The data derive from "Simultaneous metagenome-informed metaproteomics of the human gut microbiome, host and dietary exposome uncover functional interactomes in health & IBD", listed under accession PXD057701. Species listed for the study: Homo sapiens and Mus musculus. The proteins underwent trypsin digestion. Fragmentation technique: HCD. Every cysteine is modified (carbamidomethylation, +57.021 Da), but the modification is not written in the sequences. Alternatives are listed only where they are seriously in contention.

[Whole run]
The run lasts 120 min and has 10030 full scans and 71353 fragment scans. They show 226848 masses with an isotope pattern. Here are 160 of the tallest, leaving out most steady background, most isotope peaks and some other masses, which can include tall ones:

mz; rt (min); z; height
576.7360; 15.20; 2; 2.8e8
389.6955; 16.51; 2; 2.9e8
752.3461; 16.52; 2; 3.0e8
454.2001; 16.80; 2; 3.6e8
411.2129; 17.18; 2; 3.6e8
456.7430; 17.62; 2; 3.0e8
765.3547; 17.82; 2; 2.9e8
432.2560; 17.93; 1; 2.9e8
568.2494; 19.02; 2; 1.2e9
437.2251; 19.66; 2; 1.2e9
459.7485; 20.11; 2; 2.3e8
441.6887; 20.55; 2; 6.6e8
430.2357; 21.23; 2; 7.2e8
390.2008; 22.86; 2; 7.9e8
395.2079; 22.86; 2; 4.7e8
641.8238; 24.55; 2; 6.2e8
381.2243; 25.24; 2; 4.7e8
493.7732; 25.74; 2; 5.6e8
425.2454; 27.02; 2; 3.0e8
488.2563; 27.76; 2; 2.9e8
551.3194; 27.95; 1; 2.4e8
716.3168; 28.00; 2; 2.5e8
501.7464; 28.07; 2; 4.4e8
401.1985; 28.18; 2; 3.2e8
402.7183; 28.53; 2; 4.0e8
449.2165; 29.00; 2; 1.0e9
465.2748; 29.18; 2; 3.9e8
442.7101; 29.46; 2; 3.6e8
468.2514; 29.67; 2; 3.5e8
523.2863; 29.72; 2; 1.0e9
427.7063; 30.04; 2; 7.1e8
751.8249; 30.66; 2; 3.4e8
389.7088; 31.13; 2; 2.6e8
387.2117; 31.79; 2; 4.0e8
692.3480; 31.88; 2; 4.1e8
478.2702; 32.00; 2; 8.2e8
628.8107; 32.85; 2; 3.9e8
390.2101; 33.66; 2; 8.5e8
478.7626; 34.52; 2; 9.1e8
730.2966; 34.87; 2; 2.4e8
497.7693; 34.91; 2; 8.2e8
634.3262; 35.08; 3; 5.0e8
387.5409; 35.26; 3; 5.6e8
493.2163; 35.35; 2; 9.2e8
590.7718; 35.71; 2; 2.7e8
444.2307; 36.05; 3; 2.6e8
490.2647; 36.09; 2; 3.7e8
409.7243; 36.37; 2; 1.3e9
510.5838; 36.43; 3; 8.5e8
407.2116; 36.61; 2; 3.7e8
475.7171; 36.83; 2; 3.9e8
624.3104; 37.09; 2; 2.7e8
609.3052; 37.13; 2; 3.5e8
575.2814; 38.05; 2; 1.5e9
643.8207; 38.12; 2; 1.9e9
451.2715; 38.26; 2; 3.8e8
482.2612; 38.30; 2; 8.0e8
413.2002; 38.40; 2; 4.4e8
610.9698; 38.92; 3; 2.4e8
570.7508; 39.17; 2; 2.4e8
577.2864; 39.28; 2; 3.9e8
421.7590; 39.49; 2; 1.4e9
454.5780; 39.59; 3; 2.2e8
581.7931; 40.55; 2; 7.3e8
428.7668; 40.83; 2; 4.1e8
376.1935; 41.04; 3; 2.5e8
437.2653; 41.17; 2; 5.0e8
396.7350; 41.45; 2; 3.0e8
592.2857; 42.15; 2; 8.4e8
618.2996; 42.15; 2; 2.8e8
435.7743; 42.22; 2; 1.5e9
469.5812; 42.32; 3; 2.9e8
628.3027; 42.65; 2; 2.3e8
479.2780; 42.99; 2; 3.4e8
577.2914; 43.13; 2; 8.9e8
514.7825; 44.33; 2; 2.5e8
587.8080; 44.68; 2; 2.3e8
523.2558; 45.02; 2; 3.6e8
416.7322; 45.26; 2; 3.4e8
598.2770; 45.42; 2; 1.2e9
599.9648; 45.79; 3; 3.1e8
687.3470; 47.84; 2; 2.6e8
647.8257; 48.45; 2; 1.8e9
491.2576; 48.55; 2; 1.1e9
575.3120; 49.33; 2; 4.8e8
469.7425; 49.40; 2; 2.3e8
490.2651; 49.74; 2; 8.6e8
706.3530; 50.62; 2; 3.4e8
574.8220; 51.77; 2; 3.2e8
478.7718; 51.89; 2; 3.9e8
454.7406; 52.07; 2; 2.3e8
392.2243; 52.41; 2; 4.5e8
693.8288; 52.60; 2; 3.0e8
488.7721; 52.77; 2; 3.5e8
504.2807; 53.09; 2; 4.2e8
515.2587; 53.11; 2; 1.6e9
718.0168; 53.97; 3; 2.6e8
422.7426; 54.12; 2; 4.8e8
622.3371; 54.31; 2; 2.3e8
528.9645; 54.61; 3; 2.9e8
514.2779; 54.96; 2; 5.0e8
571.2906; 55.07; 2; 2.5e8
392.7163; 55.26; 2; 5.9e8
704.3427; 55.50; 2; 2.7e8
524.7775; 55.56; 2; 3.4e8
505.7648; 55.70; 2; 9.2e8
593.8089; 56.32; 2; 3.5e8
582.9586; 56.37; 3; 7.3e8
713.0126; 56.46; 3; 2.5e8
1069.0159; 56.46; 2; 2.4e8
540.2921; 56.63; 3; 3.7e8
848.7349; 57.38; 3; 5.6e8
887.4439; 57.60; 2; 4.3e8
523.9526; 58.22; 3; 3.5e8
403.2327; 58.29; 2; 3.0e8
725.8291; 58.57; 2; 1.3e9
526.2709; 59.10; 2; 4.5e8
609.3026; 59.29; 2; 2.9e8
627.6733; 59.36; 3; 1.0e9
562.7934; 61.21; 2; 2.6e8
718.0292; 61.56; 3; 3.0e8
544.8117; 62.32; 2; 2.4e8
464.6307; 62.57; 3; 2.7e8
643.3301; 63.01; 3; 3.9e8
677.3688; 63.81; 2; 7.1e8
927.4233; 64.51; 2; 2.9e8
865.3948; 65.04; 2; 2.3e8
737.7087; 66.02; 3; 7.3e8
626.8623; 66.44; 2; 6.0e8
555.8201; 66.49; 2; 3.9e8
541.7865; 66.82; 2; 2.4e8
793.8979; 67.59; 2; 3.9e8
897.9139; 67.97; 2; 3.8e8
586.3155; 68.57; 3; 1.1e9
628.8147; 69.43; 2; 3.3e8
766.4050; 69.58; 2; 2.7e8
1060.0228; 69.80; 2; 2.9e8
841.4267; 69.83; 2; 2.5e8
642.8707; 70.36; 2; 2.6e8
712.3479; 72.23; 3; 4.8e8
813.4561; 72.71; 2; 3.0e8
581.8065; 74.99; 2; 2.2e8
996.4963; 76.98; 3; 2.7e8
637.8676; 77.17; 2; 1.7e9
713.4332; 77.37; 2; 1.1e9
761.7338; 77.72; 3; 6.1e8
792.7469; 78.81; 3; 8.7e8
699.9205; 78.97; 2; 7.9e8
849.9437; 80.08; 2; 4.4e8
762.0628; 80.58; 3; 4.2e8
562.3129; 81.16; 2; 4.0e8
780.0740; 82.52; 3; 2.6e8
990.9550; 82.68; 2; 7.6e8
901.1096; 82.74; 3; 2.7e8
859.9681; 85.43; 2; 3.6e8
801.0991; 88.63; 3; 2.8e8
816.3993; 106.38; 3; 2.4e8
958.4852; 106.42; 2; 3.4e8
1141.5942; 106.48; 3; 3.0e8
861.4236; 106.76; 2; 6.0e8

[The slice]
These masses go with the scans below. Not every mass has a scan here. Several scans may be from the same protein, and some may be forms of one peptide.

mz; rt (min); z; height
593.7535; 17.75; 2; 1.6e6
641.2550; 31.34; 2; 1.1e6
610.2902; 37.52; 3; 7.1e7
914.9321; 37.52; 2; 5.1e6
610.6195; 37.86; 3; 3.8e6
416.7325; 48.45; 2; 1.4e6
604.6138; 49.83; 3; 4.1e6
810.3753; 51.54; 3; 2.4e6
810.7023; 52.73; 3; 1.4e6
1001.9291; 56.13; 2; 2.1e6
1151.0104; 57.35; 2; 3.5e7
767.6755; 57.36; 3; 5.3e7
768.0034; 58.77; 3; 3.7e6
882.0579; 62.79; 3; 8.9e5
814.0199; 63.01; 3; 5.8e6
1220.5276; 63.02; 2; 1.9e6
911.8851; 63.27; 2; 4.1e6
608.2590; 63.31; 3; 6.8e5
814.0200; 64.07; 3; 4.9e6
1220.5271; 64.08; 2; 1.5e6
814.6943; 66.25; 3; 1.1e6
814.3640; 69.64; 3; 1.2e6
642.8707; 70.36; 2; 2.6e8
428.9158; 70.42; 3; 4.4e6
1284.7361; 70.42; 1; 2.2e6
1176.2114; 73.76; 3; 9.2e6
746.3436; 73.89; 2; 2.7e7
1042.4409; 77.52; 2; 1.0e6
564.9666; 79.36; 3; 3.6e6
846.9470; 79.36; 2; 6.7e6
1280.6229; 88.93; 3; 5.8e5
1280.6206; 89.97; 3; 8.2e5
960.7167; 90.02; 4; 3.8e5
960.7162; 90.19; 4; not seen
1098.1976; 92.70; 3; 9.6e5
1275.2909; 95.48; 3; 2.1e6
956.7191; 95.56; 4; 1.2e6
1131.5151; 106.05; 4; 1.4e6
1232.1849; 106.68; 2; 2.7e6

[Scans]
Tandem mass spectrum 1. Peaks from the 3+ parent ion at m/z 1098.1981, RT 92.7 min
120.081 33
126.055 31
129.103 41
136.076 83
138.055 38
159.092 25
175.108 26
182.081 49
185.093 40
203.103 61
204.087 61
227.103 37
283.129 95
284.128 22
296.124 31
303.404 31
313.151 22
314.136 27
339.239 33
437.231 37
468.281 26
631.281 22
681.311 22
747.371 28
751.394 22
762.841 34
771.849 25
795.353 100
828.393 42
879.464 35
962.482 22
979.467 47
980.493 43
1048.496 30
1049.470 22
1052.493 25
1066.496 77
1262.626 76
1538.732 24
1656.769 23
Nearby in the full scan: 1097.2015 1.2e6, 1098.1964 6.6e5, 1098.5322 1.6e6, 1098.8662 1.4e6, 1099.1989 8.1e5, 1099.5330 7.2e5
Peptide: WLHGNEELSPESYLVFEPLKEPGEGATTY
P(correct): 90%
Labelled peaks: 182.08 y(1), 283.13 y(2), 795.35 y(8), 1052.49 y(10), 1262.63 y(12), 1538.73 y(14), 437.23 b(3), 979.47 b(8), 1066.50 b(9), 771.85 b(13)++, 828.39 b(14)++, 1048.50 b(9)-H2O, 1049.47 b(9)-NH3, 681.31 b(12)-H2O++, 762.84 b(13)-H2O++, 175.11 internal TT-CO, 185.09 internal SP, 203.10 internal TT, 227.10 internal PE, 296.12 internal SPE-H2O, 314.14 internal SPE, 339.24 internal PLK, 468.28 internal EPLK, 120.08 Imm-F, 136.08 Imm-Y, 159.09 Imm-W

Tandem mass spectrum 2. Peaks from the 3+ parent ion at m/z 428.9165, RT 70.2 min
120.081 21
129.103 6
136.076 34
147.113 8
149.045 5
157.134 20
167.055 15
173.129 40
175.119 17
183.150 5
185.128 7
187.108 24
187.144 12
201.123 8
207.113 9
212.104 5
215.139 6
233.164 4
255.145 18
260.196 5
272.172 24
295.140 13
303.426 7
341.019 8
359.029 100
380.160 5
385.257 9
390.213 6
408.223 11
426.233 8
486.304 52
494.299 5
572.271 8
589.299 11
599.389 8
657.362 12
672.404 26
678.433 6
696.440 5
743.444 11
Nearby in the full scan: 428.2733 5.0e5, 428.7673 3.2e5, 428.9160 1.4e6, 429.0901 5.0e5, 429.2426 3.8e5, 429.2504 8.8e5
Peptide: NPTIYPLTLPR
P(correct): 99%
Labelled peaks: 175.12 y(1), 272.17 y(2), 385.26 y(3), 486.30 y(4), 599.39 y(5), 696.44 y(6), 212.10 b(2), 426.23 b(4), 589.30 b(5), 255.15 y(2)-NH3, 678.43 y(6)-H2O, 295.14 b(3)-H2O, 408.22 b(4)-H2O, 572.27 b(5)-NH3, 136.08 Imm-Y

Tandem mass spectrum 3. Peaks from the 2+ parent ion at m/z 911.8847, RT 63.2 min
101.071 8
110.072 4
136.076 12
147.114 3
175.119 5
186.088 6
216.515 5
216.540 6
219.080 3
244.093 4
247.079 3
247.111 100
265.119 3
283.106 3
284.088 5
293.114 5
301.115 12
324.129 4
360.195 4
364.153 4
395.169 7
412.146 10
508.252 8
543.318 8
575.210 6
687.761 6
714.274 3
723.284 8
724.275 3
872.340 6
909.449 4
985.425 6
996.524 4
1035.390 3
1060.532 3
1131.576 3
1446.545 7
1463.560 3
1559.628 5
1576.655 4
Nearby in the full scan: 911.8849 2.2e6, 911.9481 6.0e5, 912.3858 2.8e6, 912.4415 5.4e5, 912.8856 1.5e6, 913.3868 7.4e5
Peptide: QGDQYSCMVGHEALPM
P(correct): 85%
Alternative assignments: other [15%]
Labelled peaks: 247.11 y(2), 360.20 y(3), 186.09 b(2), 301.12 b(3), 1463.56 b(13), 1576.66 b(14), 283.11 b(3)-H2O, 284.09 b(3)-NH3, 412.15 b(4)-NH3, 575.21 b(5)-NH3, 687.76 b(12)-H2O++, 1446.55 b(13)-NH3, 723.28 b(13)-H2O++, 1559.63 b(14)-NH3, 101.07 a(1), 244.09 internal DQ, 324.13 internal GHE, 395.17 internal GHEA, 110.07 Imm-H, 136.08 Imm-Y

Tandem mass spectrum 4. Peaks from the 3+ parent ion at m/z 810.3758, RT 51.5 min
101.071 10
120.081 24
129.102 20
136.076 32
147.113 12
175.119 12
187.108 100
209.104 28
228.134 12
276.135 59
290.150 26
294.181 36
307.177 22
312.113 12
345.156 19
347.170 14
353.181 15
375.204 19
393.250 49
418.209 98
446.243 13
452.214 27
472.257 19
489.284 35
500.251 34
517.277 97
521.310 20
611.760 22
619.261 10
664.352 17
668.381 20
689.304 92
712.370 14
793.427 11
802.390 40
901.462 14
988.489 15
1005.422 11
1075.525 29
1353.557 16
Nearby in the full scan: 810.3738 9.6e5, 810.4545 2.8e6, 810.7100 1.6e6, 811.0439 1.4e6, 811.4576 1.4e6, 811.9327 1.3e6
Peptide: KAVQNSCGCYSVSSVLPGCAER
P(correct): 90%
Labelled peaks: 175.12 y(1), 689.30 y(6), 345.16 y(6)++, 802.39 y(7), 901.46 y(8), 988.49 y(9), 1075.53 y(10), 1005.42 b(9), 619.26 b(11)-H2O++, 101.07 Imm-Q, 136.08 Imm-Y

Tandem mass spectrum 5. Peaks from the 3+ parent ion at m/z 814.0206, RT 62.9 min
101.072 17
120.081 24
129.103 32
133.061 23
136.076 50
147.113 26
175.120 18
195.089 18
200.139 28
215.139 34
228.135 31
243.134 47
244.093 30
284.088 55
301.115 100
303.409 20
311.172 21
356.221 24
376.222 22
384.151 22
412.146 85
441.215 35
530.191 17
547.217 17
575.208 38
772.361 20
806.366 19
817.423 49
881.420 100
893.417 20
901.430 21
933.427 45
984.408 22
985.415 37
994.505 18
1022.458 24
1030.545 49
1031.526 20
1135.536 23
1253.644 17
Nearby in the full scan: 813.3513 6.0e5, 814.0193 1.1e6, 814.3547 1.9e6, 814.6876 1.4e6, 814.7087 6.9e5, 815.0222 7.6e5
Peptide: [Gln->pyro-Glu]-QGDQYSCMVGHEALPM[Oxidation]NFTQK
P(correct): 90%
Labelled peaks: 147.11 y(1), 376.22 y(3), 881.42 y(7), 441.22 y(7)++, 994.51 y(8), 933.43 y(16)++, 284.09 b(3), 412.15 b(4), 575.21 b(5), 129.10 y(1)-H2O, 817.42 y(7)-CH4SO, 384.15 a(4), 547.22 a(5), 301.12 internal GDQ, 101.07 Imm-Q, 120.08 Imm-F, 136.08 Imm-Y

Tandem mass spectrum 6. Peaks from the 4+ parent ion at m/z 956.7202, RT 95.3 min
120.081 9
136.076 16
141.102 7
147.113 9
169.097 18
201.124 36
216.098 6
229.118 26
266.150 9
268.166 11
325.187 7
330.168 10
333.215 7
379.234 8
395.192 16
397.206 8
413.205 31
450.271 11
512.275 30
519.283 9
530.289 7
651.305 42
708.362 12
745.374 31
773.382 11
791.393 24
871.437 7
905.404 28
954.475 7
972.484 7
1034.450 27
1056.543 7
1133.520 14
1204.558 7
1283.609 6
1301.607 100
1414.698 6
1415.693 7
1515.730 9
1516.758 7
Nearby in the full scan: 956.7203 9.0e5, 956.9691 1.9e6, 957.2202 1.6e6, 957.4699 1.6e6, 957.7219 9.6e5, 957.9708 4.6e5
Peptide: DITTVNFPPALASGGGYTMSSQLTLPAVECPEGESVK
P(correct): 90%
Labelled peaks: 147.11 y(1), 333.22 y(3), 519.28 y(5), 745.37 y(7), 905.40 y(8), 1034.45 y(9), 1133.52 y(10), 1204.56 y(11), 1301.61 y(12), 651.31 y(12)++, 1414.70 y(13), 1515.73 y(14), 229.12 b(2), 330.17 b(3), 530.29 b(5), 791.39 b(7), 1056.54 b(10), 1283.61 y(12)-H2O, 413.21 b(4)-H2O, 512.28 b(5)-H2O, 773.38 b(7)-H2O, 201.12 a(2), 141.10 internal PA-CO, 169.10 internal PA, 216.10 internal SQ, 266.15 internal PPA, 268.17 internal PAV, 379.23 internal PPAL, 450.27 internal PPALA, 120.08 Imm-F, 136.08 Imm-Y, 1415.69 y(13) isotope

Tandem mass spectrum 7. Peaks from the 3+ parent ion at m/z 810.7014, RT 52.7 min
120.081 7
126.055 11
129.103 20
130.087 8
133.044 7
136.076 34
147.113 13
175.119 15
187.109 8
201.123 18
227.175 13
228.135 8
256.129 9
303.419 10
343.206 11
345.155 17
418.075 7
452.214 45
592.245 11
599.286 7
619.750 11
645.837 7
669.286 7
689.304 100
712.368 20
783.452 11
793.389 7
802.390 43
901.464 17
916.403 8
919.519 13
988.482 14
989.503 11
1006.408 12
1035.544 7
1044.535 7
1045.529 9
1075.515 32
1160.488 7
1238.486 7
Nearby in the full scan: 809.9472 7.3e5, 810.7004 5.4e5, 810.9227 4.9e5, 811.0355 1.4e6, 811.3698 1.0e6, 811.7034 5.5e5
Relative to scan 4, the neutral mass is about 0.98 Da heavier. The peaks in common include scan 4's y(1), y(6), y(6)++, y(7), y(8), y(9) and y(10). Shifted by that mass: that scan's b(9) to 1006.41.
Peptide: KAVQN[Deamidated]SCGCYSVSSVLPGCAER
P(correct): 65%
Alternative assignments: KAVQ[Deamidated]NSCGCYSVSSVLPGCAER [15%]; other [20%]
Labelled peaks for the leading candidate: 175.12 y(1), 592.25 y(5), 689.30 y(6), 345.16 y(6)++, 802.39 y(7), 901.46 y(8), 988.48 y(9), 1075.52 y(10), 1006.41 b(9), 1238.49 b(11)-H2O, 619.75 b(11)-H2O++, 669.29 b(12)-H2O++, 187.11 internal SV, 228.14 internal VQ, 133.04 Imm-C(cam), 136.08 Imm-Y

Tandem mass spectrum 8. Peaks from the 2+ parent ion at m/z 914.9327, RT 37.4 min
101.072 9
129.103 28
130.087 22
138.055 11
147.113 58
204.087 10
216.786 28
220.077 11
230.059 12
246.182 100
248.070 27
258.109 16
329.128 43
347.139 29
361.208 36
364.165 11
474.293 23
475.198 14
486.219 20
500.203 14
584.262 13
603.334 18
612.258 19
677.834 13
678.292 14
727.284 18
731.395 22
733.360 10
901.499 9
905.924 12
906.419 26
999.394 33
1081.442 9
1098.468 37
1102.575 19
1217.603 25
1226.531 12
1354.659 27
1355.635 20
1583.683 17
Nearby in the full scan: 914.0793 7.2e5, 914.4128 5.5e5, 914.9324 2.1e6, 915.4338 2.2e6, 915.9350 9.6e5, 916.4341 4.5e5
Peptide: CSVQHDSNAVQELDVK
P(correct): 99%
Labelled peaks: 147.11 y(1), 246.18 y(2), 361.21 y(3), 474.29 y(4), 603.33 y(5), 731.40 y(6), 901.50 y(8), 1102.58 y(10), 1217.60 y(11), 1354.66 y(12), 677.83 y(12)++, 248.07 b(2), 347.14 b(3), 475.20 b(4), 612.26 b(5), 727.28 b(6), 999.39 b(9), 500.20 b(9)++, 1098.47 b(10), 1226.53 b(11), 678.29 b(12)++, 1583.68 b(14), 129.10 y(1)-H2O, 130.09 y(1)-NH3, 230.06 b(2)-H2O, 329.13 b(3)-H2O, 1081.44 b(10)-NH3, 220.08 a(2), 584.26 a(5), 905.92 parent-H2O++, 906.42 parent-NH3++, 258.11 internal QE, 486.22 internal QELD, 101.07 Imm-Q

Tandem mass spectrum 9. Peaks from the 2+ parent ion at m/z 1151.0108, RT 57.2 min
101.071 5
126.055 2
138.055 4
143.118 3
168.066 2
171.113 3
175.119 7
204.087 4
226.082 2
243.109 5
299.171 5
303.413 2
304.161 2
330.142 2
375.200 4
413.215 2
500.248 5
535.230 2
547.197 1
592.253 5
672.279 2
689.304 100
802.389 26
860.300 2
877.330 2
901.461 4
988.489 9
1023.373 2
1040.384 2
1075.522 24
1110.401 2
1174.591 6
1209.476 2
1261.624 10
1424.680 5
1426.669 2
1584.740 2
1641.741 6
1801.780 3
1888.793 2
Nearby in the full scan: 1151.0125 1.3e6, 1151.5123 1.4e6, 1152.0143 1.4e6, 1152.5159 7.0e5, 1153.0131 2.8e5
Relative to scan 4, this peptide measures about 128.10 Da lighter. The peaks in common include scan 4's y(1), y(6), y(7), y(8), y(9) and y(10). Moved by the same mass: that scan's b(9) to 877.33 (b(8) here).
Peptide: AVQNSCGCYSVSSVLPGCAER
P(correct): 99%
Labelled peaks: 175.12 y(1), 304.16 y(2), 375.20 y(3), 535.23 y(4), 592.25 y(5), 689.30 y(6), 802.39 y(7), 901.46 y(8), 988.49 y(9), 1075.52 y(10), 1174.59 y(11), 1261.62 y(12), 1424.68 y(13), 1641.74 y(15), 1801.78 y(16), 1888.79 y(17), 171.11 b(2), 299.17 b(3), 413.22 b(4), 500.25 b(5), 877.33 b(8), 1040.38 b(9), 672.28 y(6)-NH3, 860.30 b(8)-NH3, 1023.37 b(9)-NH3, 1110.40 b(10)-NH3, 1209.48 b(11)-NH3, 143.12 a(2), 243.11 internal QN, 330.14 internal QNS, 101.07 Imm-Q

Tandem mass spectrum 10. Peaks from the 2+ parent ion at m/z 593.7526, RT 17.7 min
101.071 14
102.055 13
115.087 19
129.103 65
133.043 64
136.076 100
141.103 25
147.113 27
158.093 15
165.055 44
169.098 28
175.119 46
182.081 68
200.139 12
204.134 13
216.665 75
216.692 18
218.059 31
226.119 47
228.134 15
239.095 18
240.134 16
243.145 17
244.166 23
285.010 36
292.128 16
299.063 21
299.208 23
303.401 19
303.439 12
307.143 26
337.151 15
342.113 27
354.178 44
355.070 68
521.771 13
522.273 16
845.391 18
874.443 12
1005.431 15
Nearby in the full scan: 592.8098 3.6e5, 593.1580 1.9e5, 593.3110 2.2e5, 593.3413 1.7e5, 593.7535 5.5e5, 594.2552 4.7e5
Peptide: KAVQNSCGCY
P(correct): 75%
Alternative assignments: other [25%]
Labelled peaks: 182.08 y(1), 342.11 y(2), 200.14 b(2), 299.21 b(3), 845.39 b(8), 1005.43 b(9), 101.07 Imm-Q, 133.04 Imm-C(cam), 136.08 Imm-Y

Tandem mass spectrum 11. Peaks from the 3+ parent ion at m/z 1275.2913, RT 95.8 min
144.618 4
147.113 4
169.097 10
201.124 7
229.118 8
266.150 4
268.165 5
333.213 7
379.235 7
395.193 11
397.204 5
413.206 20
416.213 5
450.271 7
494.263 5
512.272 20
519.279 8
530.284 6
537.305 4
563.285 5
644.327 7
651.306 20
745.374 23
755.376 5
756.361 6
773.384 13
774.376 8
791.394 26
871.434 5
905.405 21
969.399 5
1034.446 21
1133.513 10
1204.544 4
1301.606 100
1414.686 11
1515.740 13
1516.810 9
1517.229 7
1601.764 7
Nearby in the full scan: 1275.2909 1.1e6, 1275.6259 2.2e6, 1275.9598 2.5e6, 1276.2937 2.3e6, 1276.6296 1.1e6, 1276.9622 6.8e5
Same neutral mass as scan 6, at another charge and at about the same time. The peaks in common include scan 6's y(8), y(9), y(10), y(11), y(12), y(12)++, y(13) and y(14).
Peptide: DITTVNFPPALASGGGYTMSSQLTLPAVECPEGESVK
P(correct): 90%
Labelled peaks: 147.11 y(1), 333.21 y(3), 519.28 y(5), 745.37 y(7), 905.41 y(8), 1034.45 y(9), 1133.51 y(10), 1204.54 y(11), 1301.61 y(12), 651.31 y(12)++, 1414.69 y(13), 1515.74 y(14), 1517.23 y(30)++, 229.12 b(2), 530.28 b(5), 644.33 b(6), 791.39 b(7), 413.21 b(4)-H2O, 512.27 b(5)-H2O, 773.38 b(7)-H2O, 774.38 b(7)-NH3, 201.12 a(2), 169.10 internal PA, 266.15 internal PPA, 268.17 internal PAV, 379.24 internal PPAL, 416.21 internal TTVN, 450.27 internal PPALA, 537.31 internal PPALAS

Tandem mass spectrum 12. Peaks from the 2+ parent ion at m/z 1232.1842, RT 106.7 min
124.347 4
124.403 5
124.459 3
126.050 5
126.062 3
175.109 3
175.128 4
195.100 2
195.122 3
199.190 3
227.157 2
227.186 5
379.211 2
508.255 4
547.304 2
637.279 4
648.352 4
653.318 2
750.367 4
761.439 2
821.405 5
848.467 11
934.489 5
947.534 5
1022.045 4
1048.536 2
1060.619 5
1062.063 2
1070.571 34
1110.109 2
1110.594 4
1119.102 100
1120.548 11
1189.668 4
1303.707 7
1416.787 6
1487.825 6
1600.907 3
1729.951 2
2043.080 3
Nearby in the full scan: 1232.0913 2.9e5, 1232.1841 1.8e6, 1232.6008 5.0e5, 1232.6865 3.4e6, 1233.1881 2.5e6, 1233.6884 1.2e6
Peptide: LLPPPSEELALNELVSLTCLVR
P(correct): 50%
Alternative assignments: LIPPPSEELALNELVSLTCLVR [50%]
Labelled peaks for the leading candidate: 547.30 y(4), 648.35 y(5), 761.44 y(6), 848.47 y(7), 947.53 y(8), 1060.62 y(9), 1189.67 y(10), 1303.71 y(11), 1416.79 y(12), 1487.83 y(13), 1600.91 y(14), 1729.95 y(15), 2043.08 y(18), 1022.05 y(18)++, 1070.57 y(19)++, 1119.10 y(20)++, 1062.06 y(19)-NH3++, 1110.59 y(20)-NH3++, 653.32 internal PPSEEL

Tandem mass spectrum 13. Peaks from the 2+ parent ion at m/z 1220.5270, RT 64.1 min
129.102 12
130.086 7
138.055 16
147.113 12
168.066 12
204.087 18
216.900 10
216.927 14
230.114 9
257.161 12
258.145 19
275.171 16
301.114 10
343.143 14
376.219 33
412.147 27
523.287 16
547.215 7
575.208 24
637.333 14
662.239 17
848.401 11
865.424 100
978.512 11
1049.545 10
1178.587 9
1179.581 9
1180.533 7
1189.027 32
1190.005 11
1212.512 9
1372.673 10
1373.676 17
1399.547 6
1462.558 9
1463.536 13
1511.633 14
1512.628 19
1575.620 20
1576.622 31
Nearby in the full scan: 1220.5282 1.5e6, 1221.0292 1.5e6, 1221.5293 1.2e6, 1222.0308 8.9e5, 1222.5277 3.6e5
The same neutral mass as scan 5, in a different charge state. A modification may sit on another residue here, which would move the fragments between the two sites. Shared peaks include scan 5's b(4), b(5), y(1) and y(3).
Peptide: [Gln->pyro-Glu]-QGDQYSCM[Oxidation]VGHEALPMNFTQK
P(correct): 99%
Labelled peaks: 147.11 y(1), 275.17 y(2), 376.22 y(3), 523.29 y(4), 637.33 y(5), 865.42 y(7), 978.51 y(8), 1049.55 y(9), 1178.59 y(10), 1372.67 y(12), 412.15 b(4), 575.21 b(5), 662.24 b(6), 1575.62 b(14), 129.10 y(1)-H2O, 130.09 y(1)-NH3, 257.16 y(2)-H2O, 258.15 y(2)-NH3, 848.40 y(7)-NH3, 547.22 a(5), 230.11 internal TQ, 301.11 internal GDQ, 343.14 internal PMN, 1179.58 y(10) isotope, 1373.68 y(12) isotope, 1576.62 b(14) isotope

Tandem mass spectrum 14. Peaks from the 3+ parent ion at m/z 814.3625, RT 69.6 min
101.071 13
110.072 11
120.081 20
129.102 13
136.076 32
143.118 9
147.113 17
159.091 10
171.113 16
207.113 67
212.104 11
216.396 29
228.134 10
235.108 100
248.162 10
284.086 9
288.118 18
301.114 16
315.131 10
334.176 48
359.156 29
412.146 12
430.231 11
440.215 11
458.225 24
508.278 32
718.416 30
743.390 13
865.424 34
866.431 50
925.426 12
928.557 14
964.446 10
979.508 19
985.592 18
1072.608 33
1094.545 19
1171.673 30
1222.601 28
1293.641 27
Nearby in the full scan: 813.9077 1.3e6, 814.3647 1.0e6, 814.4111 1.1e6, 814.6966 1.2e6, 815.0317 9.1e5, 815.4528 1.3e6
Peptide: QGDQYSCMVGHEALPMNFTQK
P(correct): 60%
Alternative assignments: other [40%]
Labelled peaks: 147.11 y(1), 865.42 y(7), 925.43 y(16)++, 301.11 b(3), 129.10 y(1)-H2O, 284.09 b(3)-NH3, 412.15 b(4)-NH3, 101.07 a(1), 110.07 Imm-H, 120.08 Imm-F, 136.08 Imm-Y

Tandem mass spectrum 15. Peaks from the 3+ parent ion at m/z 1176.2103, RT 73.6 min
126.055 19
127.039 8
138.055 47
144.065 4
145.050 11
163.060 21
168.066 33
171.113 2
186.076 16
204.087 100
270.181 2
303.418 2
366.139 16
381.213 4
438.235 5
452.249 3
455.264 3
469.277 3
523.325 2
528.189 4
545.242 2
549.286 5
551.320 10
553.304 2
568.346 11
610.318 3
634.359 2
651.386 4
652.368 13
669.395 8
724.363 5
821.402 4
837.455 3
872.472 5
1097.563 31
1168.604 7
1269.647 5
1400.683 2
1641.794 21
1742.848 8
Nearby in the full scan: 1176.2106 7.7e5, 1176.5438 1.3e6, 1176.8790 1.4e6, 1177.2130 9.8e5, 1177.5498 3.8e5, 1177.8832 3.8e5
Peptide: unassigned

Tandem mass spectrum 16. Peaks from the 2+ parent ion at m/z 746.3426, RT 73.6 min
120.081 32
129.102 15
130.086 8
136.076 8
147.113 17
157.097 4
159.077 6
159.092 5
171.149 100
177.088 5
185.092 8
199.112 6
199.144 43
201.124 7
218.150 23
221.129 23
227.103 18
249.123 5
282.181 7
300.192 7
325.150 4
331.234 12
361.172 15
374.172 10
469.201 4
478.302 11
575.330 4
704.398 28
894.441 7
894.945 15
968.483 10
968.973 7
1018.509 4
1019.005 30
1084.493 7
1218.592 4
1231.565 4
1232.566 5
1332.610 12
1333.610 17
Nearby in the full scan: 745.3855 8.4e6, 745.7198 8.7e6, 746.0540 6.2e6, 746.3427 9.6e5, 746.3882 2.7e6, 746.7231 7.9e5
Peptide: NPEGAVFTWEPSTG
P(correct): 60%
Alternative assignments: other [40%]
Labelled peaks: 177.09 y(2), 361.17 y(4), 469.20 b(5), 159.08 y(2)-H2O, 120.08 Imm-F, 159.09 Imm-W

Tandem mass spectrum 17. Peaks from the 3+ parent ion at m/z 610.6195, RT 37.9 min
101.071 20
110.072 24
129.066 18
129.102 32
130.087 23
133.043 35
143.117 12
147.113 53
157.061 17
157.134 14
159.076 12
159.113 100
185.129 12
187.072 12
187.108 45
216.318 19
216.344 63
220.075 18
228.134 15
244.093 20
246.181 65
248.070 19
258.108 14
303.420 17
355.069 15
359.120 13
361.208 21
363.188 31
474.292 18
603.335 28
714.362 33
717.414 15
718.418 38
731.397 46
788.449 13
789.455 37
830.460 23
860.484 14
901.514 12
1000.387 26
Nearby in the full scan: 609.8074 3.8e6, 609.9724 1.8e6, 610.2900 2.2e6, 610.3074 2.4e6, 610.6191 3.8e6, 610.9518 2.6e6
Compared with scan 8, the neutral mass is about 0.99 Da heavier. The peaks in common include that scan's b(2), y(1), y(2), y(3), y(4), y(5) and y(6). Moved by the same mass: scan 8's b(9) to 1000.39.
Peptide: CSVQHDSN[Deamidated]AVQELDVK
P(correct): 75%
Alternative assignments: CSVQ[Deamidated]HDSNAVQELDVK [15%]
Labelled peaks for the leading candidate: 147.11 y(1), 246.18 y(2), 361.21 y(3), 474.29 y(4), 603.34 y(5), 731.40 y(6), 830.46 y(7), 248.07 b(2), 1000.39 b(9), 129.10 y(1)-H2O, 130.09 y(1)-NH3, 714.36 y(6)-NH3, 133.04 a(1), 220.08 a(2), 159.08 internal N[Deamidated]A-CO, 159.11 internal SV-CO, 187.07 internal N[Deamidated]A, 187.11 internal SV, 228.13 internal VQ, 258.11 internal QE, 101.07 Imm-Q, 110.07 Imm-H

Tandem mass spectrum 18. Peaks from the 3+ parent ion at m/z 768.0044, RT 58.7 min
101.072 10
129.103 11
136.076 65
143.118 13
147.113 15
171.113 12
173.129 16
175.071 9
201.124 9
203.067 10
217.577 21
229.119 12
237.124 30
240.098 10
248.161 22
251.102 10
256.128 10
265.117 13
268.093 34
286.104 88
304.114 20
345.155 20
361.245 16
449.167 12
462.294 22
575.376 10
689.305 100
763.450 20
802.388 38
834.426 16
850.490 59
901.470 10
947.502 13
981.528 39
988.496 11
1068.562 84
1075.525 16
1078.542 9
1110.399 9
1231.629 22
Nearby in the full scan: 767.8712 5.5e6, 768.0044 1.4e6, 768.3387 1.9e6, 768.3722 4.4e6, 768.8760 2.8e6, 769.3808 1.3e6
Against scan 9, this peptide measures about 0.98 Da heavier. Recurring here: scan 9's b(2), y(6), y(7), y(8), y(9) and y(10).
Peptide: AVQN[Deamidated]SCGCYSVSSVLPGCAER
P(correct): 70%
Alternative assignments: AVQ[Deamidated]NSCGCYSVSSVLPGCAER [15%]; other [15%]
Labelled peaks for the leading candidate: 689.31 y(6), 345.16 y(6)++, 802.39 y(7), 901.47 y(8), 988.50 y(9), 1075.53 y(10), 171.11 b(2), 1110.40 b(10)-H2O, 143.12 a(2), 101.07 Imm-Q, 136.08 Imm-Y

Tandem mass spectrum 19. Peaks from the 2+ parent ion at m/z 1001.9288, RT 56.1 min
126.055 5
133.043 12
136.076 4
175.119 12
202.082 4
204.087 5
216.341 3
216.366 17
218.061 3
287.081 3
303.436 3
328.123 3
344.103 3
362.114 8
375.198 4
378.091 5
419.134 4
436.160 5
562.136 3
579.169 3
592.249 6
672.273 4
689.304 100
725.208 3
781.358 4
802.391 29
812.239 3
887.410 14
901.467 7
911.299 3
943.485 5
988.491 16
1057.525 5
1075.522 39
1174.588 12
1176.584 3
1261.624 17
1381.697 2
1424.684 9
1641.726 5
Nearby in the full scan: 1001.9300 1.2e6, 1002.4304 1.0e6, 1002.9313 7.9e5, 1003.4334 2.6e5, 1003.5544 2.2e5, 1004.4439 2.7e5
Against scan 9, the neutral mass is about 298.16 Da lighter. The peaks in common include that scan's y(7), y(8), y(9), y(10), y(11), y(12), y(13) and y(15). Moved by the same mass: scan 9's b(5) to 202.08 (b(2) here), b(8) to 579.17 (b(5) here).
Peptide: NSCGCYSVSSVLPGCAER
P(correct): 99%
Labelled peaks: 175.12 y(1), 375.20 y(3), 592.25 y(5), 689.30 y(6), 802.39 y(7), 901.47 y(8), 988.49 y(9), 1075.52 y(10), 1174.59 y(11), 1261.62 y(12), 1424.68 y(13), 1641.73 y(15), 202.08 b(2), 362.11 b(3), 419.13 b(4), 579.17 b(5), 672.27 y(6)-NH3, 344.10 b(3)-H2O, 562.14 b(5)-NH3, 725.21 b(6)-NH3, 812.24 b(7)-NH3, 911.30 b(8)-NH3, 218.06 internal CG, 378.09 internal CGC, 133.04 Imm-C(cam), 136.08 Imm-Y

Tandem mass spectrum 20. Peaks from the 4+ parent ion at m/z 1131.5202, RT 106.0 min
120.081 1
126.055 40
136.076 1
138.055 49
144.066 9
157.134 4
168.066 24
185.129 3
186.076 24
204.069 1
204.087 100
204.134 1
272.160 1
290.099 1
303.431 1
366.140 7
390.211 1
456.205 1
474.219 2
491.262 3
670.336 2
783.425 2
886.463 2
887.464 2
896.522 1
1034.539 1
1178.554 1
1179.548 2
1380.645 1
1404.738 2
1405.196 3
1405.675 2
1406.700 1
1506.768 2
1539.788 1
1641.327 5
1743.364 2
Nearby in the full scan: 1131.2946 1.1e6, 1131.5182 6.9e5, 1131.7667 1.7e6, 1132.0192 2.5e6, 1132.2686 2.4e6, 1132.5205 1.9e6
Peptide: unidentified

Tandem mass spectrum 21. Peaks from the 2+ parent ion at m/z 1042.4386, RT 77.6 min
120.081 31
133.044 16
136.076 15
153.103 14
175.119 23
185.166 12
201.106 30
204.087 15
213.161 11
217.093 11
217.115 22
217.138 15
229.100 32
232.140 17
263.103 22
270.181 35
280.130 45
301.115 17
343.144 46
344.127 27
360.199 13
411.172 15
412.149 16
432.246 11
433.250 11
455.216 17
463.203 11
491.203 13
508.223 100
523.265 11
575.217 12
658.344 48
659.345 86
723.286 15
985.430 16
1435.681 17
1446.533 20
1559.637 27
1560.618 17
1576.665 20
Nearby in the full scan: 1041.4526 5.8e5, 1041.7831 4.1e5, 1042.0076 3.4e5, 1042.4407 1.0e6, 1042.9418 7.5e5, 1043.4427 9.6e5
Relative to scan 3, this peptide measures about 261.11 Da heavier. Recurring here: that scan's b(3) and b(14). Shifted by that mass: that scan's y(2) to 508.22 (y(4) here).
Peptide: QGDQYSCMVGHEALPMNF
P(correct): 60%
Alternative assignments: other [40%]
Labelled peaks: 280.13 y(2), 411.17 y(3), 508.22 y(4), 301.12 b(3), 1576.67 b(14), 263.10 y(2)-NH3, 491.20 y(4)-NH3, 412.15 b(4)-NH3, 575.22 b(5)-NH3, 1446.53 b(13)-NH3, 723.29 b(13)-H2O++, 1559.64 b(14)-NH3, 343.14 internal PMN, 120.08 Imm-F, 133.04 Imm-C(cam), 136.08 Imm-Y

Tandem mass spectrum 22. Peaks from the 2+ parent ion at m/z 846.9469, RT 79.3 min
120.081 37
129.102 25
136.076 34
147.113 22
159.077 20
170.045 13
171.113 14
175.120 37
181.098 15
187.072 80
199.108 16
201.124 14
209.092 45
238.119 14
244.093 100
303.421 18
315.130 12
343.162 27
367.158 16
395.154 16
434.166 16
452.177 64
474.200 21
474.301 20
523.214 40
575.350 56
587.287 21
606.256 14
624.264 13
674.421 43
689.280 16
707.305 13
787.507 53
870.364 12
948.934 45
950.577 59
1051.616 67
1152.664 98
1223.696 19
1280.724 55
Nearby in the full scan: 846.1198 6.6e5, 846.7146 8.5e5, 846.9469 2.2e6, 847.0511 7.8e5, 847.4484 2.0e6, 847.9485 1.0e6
Peptide: EPGEGATTYLVTSVLR
P(correct): 99%
Labelled peaks: 175.12 y(1), 474.30 y(4), 575.35 y(5), 674.42 y(6), 787.51 y(7), 950.58 y(8), 1051.62 y(9), 1152.66 y(10), 1223.70 y(11), 1280.72 y(12), 209.09 b(2)-H2O, 395.15 b(4)-H2O, 452.18 b(5)-H2O, 523.21 b(6)-H2O, 624.26 b(7)-H2O, 199.11 a(2), 159.08 internal GE-CO, 187.07 internal GE, 201.12 internal VT, 244.09 internal GEG, 315.13 internal GEGA, 136.08 Imm-Y

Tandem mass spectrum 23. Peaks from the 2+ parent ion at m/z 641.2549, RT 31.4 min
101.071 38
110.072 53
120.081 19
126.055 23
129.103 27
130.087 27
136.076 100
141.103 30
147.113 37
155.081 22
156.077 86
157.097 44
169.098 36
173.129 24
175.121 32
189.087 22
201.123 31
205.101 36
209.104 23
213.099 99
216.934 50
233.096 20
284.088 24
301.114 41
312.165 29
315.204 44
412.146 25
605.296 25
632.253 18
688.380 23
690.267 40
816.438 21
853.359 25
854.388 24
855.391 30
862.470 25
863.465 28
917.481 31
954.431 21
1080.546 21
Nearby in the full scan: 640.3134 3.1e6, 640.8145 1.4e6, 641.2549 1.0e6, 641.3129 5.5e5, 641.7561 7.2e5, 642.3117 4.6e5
Peptide: QGDQYSCMVGH
P(correct): 99%
Labelled peaks: 156.08 y(1), 213.10 y(2), 312.17 y(3), 690.27 y(6), 301.11 b(3), 284.09 b(3)-NH3, 412.15 b(4)-NH3, 101.07 a(1), 632.25 parent-H2O++, 129.10 internal VG-CO, 157.10 internal VG, 110.07 Imm-H, 136.08 Imm-Y

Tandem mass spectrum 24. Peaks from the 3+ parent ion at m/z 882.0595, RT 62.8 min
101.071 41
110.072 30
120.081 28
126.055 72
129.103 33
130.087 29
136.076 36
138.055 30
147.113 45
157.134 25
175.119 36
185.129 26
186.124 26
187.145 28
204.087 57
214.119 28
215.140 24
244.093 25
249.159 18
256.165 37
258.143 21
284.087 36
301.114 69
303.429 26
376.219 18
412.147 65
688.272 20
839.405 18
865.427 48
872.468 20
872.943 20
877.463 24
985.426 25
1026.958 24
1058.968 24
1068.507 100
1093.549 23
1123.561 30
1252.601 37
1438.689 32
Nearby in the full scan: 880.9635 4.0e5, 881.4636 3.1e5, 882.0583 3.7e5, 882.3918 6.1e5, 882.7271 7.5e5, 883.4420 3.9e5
Peptide: QGDQYSCMVGHEALPMN[HexNAc]FTQK
P(correct): 30%
Alternative assignments: other [70%]
Labelled peaks: 147.11 y(1), 376.22 y(3), 1068.51 y(7), 1026.96 y(16)++, 301.11 b(3), 129.10 y(1)-H2O, 130.09 y(1)-NH3, 258.14 y(2)-NH3, 284.09 b(3)-NH3, 412.15 b(4)-NH3, 101.07 a(1), 157.13 internal AL-CO, 185.13 internal AL, 244.09 internal DQ, 110.07 Imm-H, 120.08 Imm-F, 136.08 Imm-Y

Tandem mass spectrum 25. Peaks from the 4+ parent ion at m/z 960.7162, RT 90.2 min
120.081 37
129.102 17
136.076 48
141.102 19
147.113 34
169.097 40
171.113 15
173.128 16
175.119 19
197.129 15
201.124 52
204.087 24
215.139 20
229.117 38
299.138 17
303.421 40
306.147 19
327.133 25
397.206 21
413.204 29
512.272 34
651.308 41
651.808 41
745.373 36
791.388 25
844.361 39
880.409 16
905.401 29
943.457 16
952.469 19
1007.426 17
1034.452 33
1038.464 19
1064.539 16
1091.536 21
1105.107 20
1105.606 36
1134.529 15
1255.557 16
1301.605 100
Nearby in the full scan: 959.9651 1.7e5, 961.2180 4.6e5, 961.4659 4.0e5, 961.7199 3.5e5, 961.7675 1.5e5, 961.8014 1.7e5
Compared with scan 11, the neutral mass is about 15.98 Da heavier. Shared peaks include scan 11's b(2), b(7), y(1), y(7), y(8), y(9), y(12) and y(12)++.
Peptide: DITTVNFPPALASGGGYTM[Oxidation]SSQLTLPAVECPEGESVK
P(correct): 60%
Alternative assignments: other [40%]
Labelled peaks: 147.11 y(1), 745.37 y(7), 905.40 y(8), 1034.45 y(9), 1301.61 y(12), 651.31 y(12)++, 229.12 b(2), 791.39 b(7), 129.10 y(1)-H2O, 413.20 b(4)-H2O, 512.27 b(5)-H2O, 201.12 a(2), 141.10 internal PA-CO, 169.10 internal PA, 171.11 internal AV, 197.13 internal IT-H2O, 215.14 internal IT, 397.21 internal PAVE, 120.08 Imm-F, 136.08 Imm-Y, 651.81 y(12)++ isotope

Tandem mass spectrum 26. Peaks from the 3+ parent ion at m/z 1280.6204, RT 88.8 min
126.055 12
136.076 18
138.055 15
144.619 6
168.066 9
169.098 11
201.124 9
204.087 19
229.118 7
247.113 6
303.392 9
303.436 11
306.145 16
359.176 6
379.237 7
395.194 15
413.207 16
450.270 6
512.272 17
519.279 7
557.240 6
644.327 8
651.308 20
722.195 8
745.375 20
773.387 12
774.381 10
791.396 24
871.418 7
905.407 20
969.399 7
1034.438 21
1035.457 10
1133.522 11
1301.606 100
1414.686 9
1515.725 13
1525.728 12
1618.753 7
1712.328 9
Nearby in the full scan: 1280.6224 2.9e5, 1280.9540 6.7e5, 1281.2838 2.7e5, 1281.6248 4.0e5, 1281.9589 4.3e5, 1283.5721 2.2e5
Relative to scan 11, this peptide measures about 15.99 Da heavier. Shared peaks include scan 11's b(7), y(5), y(7), y(8), y(10), y(12), y(12)++ and y(13).
Peptide: DITTVNFPPALASGGGYTM[Oxidation]SSQLTLPAVECPEGESVK
P(correct): 90%
Labelled peaks: 519.28 y(5), 745.38 y(7), 905.41 y(8), 1133.52 y(10), 1301.61 y(12), 651.31 y(12)++, 1414.69 y(13), 229.12 b(2), 644.33 b(6), 791.40 b(7), 413.21 b(4)-H2O, 512.27 b(5)-H2O, 773.39 b(7)-H2O, 871.42 b(8)-NH3, 201.12 a(2), 169.10 internal PA, 379.24 internal PPAL, 450.27 internal PPALA, 557.24 internal PAVEC, 136.08 Imm-Y

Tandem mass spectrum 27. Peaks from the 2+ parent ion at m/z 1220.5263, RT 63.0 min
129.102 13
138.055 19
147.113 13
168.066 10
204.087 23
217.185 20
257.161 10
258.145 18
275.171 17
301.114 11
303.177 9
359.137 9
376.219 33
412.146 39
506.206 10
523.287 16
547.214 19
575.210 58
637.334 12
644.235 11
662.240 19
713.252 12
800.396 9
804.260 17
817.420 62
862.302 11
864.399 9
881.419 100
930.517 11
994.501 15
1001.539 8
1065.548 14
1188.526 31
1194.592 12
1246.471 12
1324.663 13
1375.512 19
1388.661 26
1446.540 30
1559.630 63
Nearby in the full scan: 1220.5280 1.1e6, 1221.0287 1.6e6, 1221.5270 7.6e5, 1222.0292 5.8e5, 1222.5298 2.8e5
Same precursor as scan 13. A modification may sit on another residue here, which would move the fragments between the two sites. Shared peaks include scan 13's b(4), b(5), b(6), y(1), y(2), y(3), y(4) and y(5).
Peptide: [Gln->pyro-Glu]-QGDQYSCMVGHEALPM[Oxidation]NFTQK
P(correct): 99%
Labelled peaks: 147.11 y(1), 275.17 y(2), 376.22 y(3), 523.29 y(4), 637.33 y(5), 881.42 y(7), 994.50 y(8), 1065.55 y(9), 1194.59 y(10), 1388.66 y(12), 412.15 b(4), 575.21 b(5), 662.24 b(6), 1246.47 b(11), 1375.51 b(12), 1446.54 b(13), 1559.63 b(14), 129.10 y(1)-H2O, 257.16 y(2)-H2O, 258.15 y(2)-NH3, 817.42 y(7)-CH4SO, 864.40 y(7)-NH3, 1001.54 y(9)-CH4SO, 1324.66 y(12)-CH4SO, 644.24 b(6)-H2O, 804.26 b(7)-H2O, 547.21 a(5), 1188.53 parent-CH4SO++, 301.11 internal GDQ, 359.14 internal PM[Oxidation]N, 506.21 internal PM[Oxidation]NF

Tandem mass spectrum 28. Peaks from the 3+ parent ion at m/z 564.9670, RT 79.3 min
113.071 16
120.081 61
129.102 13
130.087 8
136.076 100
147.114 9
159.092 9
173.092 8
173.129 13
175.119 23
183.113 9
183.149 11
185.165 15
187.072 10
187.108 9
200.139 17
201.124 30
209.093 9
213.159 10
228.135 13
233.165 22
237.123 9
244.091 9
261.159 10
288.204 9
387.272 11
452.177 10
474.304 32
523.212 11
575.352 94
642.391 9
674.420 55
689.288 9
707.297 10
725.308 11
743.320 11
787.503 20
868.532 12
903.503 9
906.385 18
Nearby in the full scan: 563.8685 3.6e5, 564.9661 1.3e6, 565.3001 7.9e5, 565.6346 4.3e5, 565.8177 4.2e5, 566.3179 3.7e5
The same neutral mass as scan 22, at another charge and at about the same time. Shared peaks include scan 22's y(1), y(4), y(5), y(6) and y(7).
Peptide: EPGEGATTYLVTSVLR
P(correct): 99%
Labelled peaks: 175.12 y(1), 288.20 y(2), 387.27 y(3), 474.30 y(4), 575.35 y(5), 674.42 y(6), 787.50 y(7), 743.32 b(8), 906.39 b(9), 209.09 b(2)-H2O, 452.18 b(5)-H2O, 523.21 b(6)-H2O, 725.31 b(8)-H2O, 173.09 internal AT, 173.13 internal VT-CO, 183.11 internal VT-H2O, 185.17 internal LV-CO, 187.07 internal GE, 187.11 internal SV, 201.12 internal VT, 213.16 internal LV, 244.09 internal GEG, 136.08 Imm-Y

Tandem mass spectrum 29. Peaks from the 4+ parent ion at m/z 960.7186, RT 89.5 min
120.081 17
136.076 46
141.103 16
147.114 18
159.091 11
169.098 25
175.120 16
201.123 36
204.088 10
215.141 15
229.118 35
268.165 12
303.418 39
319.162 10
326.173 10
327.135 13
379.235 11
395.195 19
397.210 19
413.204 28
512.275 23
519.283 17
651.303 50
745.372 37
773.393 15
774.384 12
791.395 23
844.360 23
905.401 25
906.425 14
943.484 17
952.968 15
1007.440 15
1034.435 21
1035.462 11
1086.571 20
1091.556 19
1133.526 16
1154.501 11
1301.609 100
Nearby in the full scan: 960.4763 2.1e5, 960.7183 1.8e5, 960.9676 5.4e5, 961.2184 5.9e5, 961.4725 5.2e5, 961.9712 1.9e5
Same neutral mass as scan 26, at another charge. The peaks in common include scan 26's b(2), b(7), y(5), y(7), y(8), y(10), y(12) and y(12)++.
Peptide: DITTVNFPPALASGGGYTM[Oxidation]SSQLTLPAVECPEGESVK
P(correct): 90%
Labelled peaks: 147.11 y(1), 519.28 y(5), 745.37 y(7), 905.40 y(8), 1034.44 y(9), 1133.53 y(10), 1301.61 y(12), 651.30 y(12)++, 229.12 b(2), 791.40 b(7), 413.20 b(4)-H2O, 512.28 b(5)-H2O, 773.39 b(7)-H2O, 201.12 a(2), 141.10 internal PA-CO, 169.10 internal PA, 215.14 internal IT, 268.17 internal PAV, 379.24 internal PPAL, 397.21 internal PAVE, 120.08 Imm-F, 136.08 Imm-Y

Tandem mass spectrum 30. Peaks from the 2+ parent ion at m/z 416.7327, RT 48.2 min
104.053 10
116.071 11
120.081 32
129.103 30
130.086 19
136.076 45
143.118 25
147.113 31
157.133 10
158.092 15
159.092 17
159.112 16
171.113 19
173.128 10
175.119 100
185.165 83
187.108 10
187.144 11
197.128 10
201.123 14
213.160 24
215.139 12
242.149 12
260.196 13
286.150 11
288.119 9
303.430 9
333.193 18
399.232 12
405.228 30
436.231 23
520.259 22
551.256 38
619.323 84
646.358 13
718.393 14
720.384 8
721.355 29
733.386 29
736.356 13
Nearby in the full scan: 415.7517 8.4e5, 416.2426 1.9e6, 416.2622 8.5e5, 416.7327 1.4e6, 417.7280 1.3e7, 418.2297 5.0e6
Peptide: VSAEIWK
P(correct): 30%
Alternative assignments: VSAELWK [30%]; other [40%]
Labelled peaks for the leading candidate: 147.11 y(1), 333.19 y(2), 646.36 y(5), 733.39 y(6), 187.11 b(2), 129.10 y(1)-H2O, 130.09 y(1)-NH3, 159.11 a(2), 159.09 Imm-W

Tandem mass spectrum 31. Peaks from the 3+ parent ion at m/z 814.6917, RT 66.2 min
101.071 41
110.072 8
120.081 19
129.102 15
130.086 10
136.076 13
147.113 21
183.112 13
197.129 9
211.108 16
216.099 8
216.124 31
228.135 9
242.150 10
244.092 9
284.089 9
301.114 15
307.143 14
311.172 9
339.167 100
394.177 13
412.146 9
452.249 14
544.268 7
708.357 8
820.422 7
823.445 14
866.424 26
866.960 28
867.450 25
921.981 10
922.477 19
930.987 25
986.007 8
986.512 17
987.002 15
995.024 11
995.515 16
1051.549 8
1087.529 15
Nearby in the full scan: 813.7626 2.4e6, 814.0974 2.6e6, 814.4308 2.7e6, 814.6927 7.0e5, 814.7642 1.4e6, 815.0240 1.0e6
Peptide: QGDQYSCMVGHEALPMN[Deamidated]FTQK
P(correct): 25%
Alternative assignments: QGDQYSCMVGHEALPMNFTQ[Deamidated]K [10%]; QGDQ[Deamidated]YSCMVGHEALPMNFTQK [5%]; other [60%]
Labelled peaks for the leading candidate: 147.11 y(1), 866.42 y(7), 301.11 b(3), 129.10 y(1)-H2O, 130.09 y(1)-NH3, 284.09 b(3)-NH3, 412.15 b(4)-NH3, 101.07 a(1), 110.07 Imm-H, 120.08 Imm-F, 136.08 Imm-Y

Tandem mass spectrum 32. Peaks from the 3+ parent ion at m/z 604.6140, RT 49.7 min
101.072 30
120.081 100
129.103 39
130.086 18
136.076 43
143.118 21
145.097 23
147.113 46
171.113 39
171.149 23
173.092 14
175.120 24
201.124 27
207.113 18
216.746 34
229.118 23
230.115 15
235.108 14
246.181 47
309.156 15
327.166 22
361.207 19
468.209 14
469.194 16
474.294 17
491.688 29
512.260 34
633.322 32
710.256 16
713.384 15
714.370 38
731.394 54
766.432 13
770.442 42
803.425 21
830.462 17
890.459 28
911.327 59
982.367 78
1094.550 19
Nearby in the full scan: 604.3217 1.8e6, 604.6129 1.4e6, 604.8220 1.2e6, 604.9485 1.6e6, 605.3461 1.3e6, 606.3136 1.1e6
Against scan 8, the neutral mass is about 17.03 Da lighter. Recurring here: scan 8's y(1), y(2), y(3), y(4) and y(6). Shifted by that mass, divided by the ion's charge: that scan's b(6) to 710.26, b(9) to 982.37, b(9)++ to 491.69.
Peptide: CSVQ[Ammonia-loss]HDSNAVQELDVK
P(correct): 55%
Alternative assignments: CSVQHDSN[Ammonia-loss]AVQELDVK [10%]; other [35%]
Labelled peaks for the leading candidate: 147.11 y(1), 246.18 y(2), 361.21 y(3), 474.29 y(4), 731.39 y(6), 830.46 y(7), 710.26 b(6), 911.33 b(8), 982.37 b(9), 491.69 b(9)++, 129.10 y(1)-H2O, 130.09 y(1)-NH3, 713.38 y(6)-H2O, 714.37 y(6)-NH3, 101.07 Imm-Q

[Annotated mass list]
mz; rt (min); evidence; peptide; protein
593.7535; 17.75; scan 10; KAVQNSCGCY (uncertain); Ig-like domain-containing protein (Q9DCD9), if the peptide is right
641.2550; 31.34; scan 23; QGDQYSCMVGH; Ig-like domain-containing protein (Q9DCD9)
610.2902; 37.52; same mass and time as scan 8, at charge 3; CSVQHDSNAVQELDVK; Ig-like domain-containing protein (Q9DCD9)
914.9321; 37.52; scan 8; CSVQHDSNAVQELDVK; Ig-like domain-containing protein (Q9DCD9)
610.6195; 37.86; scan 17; CSVQHDSN[Deamidated]AVQELDVK (site uncertain); Ig-like domain-containing protein (Q9DCD9)
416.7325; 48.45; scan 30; VSAEIWK (only a guess); Ig-like domain-containing protein (Q9DCD9), if the peptide is right
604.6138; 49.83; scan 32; CSVQ[Ammonia-loss]HDSNAVQELDVK (uncertain); Ig-like domain-containing protein (Q9DCD9), if the peptide is right
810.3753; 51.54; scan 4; KAVQNSCGCYSVSSVLPGCAER; Ig-like domain-containing protein (Q9DCD9)
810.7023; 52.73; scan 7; KAVQN[Deamidated]SCGCYSVSSVLPGCAER (uncertain); Ig-like domain-containing protein (Q9DCD9), if the peptide is right
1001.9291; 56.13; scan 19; NSCGCYSVSSVLPGCAER; Ig-like domain-containing protein (Q9DCD9)
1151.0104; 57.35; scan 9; AVQNSCGCYSVSSVLPGCAER; Ig-like domain-containing protein (Q9DCD9)
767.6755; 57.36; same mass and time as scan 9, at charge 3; AVQNSCGCYSVSSVLPGCAER; Ig-like domain-containing protein (Q9DCD9)
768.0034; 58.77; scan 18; AVQN[Deamidated]SCGCYSVSSVLPGCAER (site uncertain); Ig-like domain-containing protein (Q9DCD9)
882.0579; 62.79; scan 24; QGDQYSCMVGHEALPMN[HexNAc]FTQK (only a guess); Ig-like domain-containing protein (Q9DCD9), if the peptide is right
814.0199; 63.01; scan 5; [Gln->pyro-Glu]-QGDQYSCMVGHEALPM[Oxidation]NFTQK; Ig-like domain-containing protein (Q9DCD9)
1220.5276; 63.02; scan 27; [Gln->pyro-Glu]-QGDQYSCMVGHEALPM[Oxidation]NFTQK; Ig-like domain-containing protein (Q9DCD9)
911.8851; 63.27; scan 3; QGDQYSCMVGHEALPM; Ig-like domain-containing protein (Q9DCD9)
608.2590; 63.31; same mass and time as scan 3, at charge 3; QGDQYSCMVGHEALPM; Ig-like domain-containing protein (Q9DCD9)
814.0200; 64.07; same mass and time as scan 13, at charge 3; [Gln->pyro-Glu]-QGDQYSCM[Oxidation]VGHEALPMNFTQK; Ig-like domain-containing protein (Q9DCD9)
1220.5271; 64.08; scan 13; [Gln->pyro-Glu]-QGDQYSCM[Oxidation]VGHEALPMNFTQK; Ig-like domain-containing protein (Q9DCD9)
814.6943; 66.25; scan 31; QGDQYSCMVGHEALPMN[Deamidated]FTQK (only a guess); Ig-like domain-containing protein (Q9DCD9), if the peptide is right
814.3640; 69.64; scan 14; QGDQYSCMVGHEALPMNFTQK (uncertain); Ig-like domain-containing protein (Q9DCD9), if the peptide is right
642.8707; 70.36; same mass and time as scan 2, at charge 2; NPTIYPLTLPR; Ig-like domain-containing protein (Q9DCD9)
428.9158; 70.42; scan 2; NPTIYPLTLPR; Ig-like domain-containing protein (Q9DCD9)
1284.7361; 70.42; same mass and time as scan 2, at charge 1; NPTIYPLTLPR; Ig-like domain-containing protein (Q9DCD9)
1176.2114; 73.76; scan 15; no label; -
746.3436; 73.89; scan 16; NPEGAVFTWEPSTG (uncertain); Ig-like domain-containing protein (Q9DCD9), if the peptide is right
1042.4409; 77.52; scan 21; QGDQYSCMVGHEALPMNF (uncertain); Ig-like domain-containing protein (Q9DCD9), if the peptide is right
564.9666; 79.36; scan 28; EPGEGATTYLVTSVLR; Ig-like domain-containing protein (Q9DCD9)
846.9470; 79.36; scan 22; EPGEGATTYLVTSVLR; Ig-like domain-containing protein (Q9DCD9)
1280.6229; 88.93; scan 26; DITTVNFPPALASGGGYTM[Oxidation]SSQLTLPAVECPEGESVK; Ig-like domain-containing protein (Q9DCD9)
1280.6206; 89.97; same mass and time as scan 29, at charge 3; DITTVNFPPALASGGGYTM[Oxidation]SSQLTLPAVECPEGESVK; Ig-like domain-containing protein (Q9DCD9)
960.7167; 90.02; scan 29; DITTVNFPPALASGGGYTM[Oxidation]SSQLTLPAVECPEGESVK; Ig-like domain-containing protein (Q9DCD9)
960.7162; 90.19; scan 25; DITTVNFPPALASGGGYTM[Oxidation]SSQLTLPAVECPEGESVK (uncertain); Ig-like domain-containing protein (Q9DCD9), if the peptide is right
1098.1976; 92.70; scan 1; WLHGNEELSPESYLVFEPLKEPGEGATTY; Ig-like domain-containing protein (Q9DCD9)
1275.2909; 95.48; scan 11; DITTVNFPPALASGGGYTMSSQLTLPAVECPEGESVK; Ig-like domain-containing protein (Q9DCD9)
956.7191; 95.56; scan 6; DITTVNFPPALASGGGYTMSSQLTLPAVECPEGESVK; Ig-like domain-containing protein (Q9DCD9)
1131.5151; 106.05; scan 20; no label; -
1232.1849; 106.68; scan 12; LLPPPSEELALNELVSLTCLVR (I or L uncertain); Ig-like domain-containing protein (Q9DCD9)

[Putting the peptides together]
- Scans 1, 2, 3, 4, 5, 6, 8, 9, 11, 12, 13, 17, 18, 19, 22, 23, 26, 27, 28 and 29: 12 peptides of Ig-like domain-containing protein (Q9DCD9, Mus musculus). These scans cover residues 87-97, 129-181, 247-268, 305-326, 337-372 and 380-400 of its 426 residues. Scans 7, 10, 14, 16, 21, 24, 25, 30, 31 and 32 may belong here too.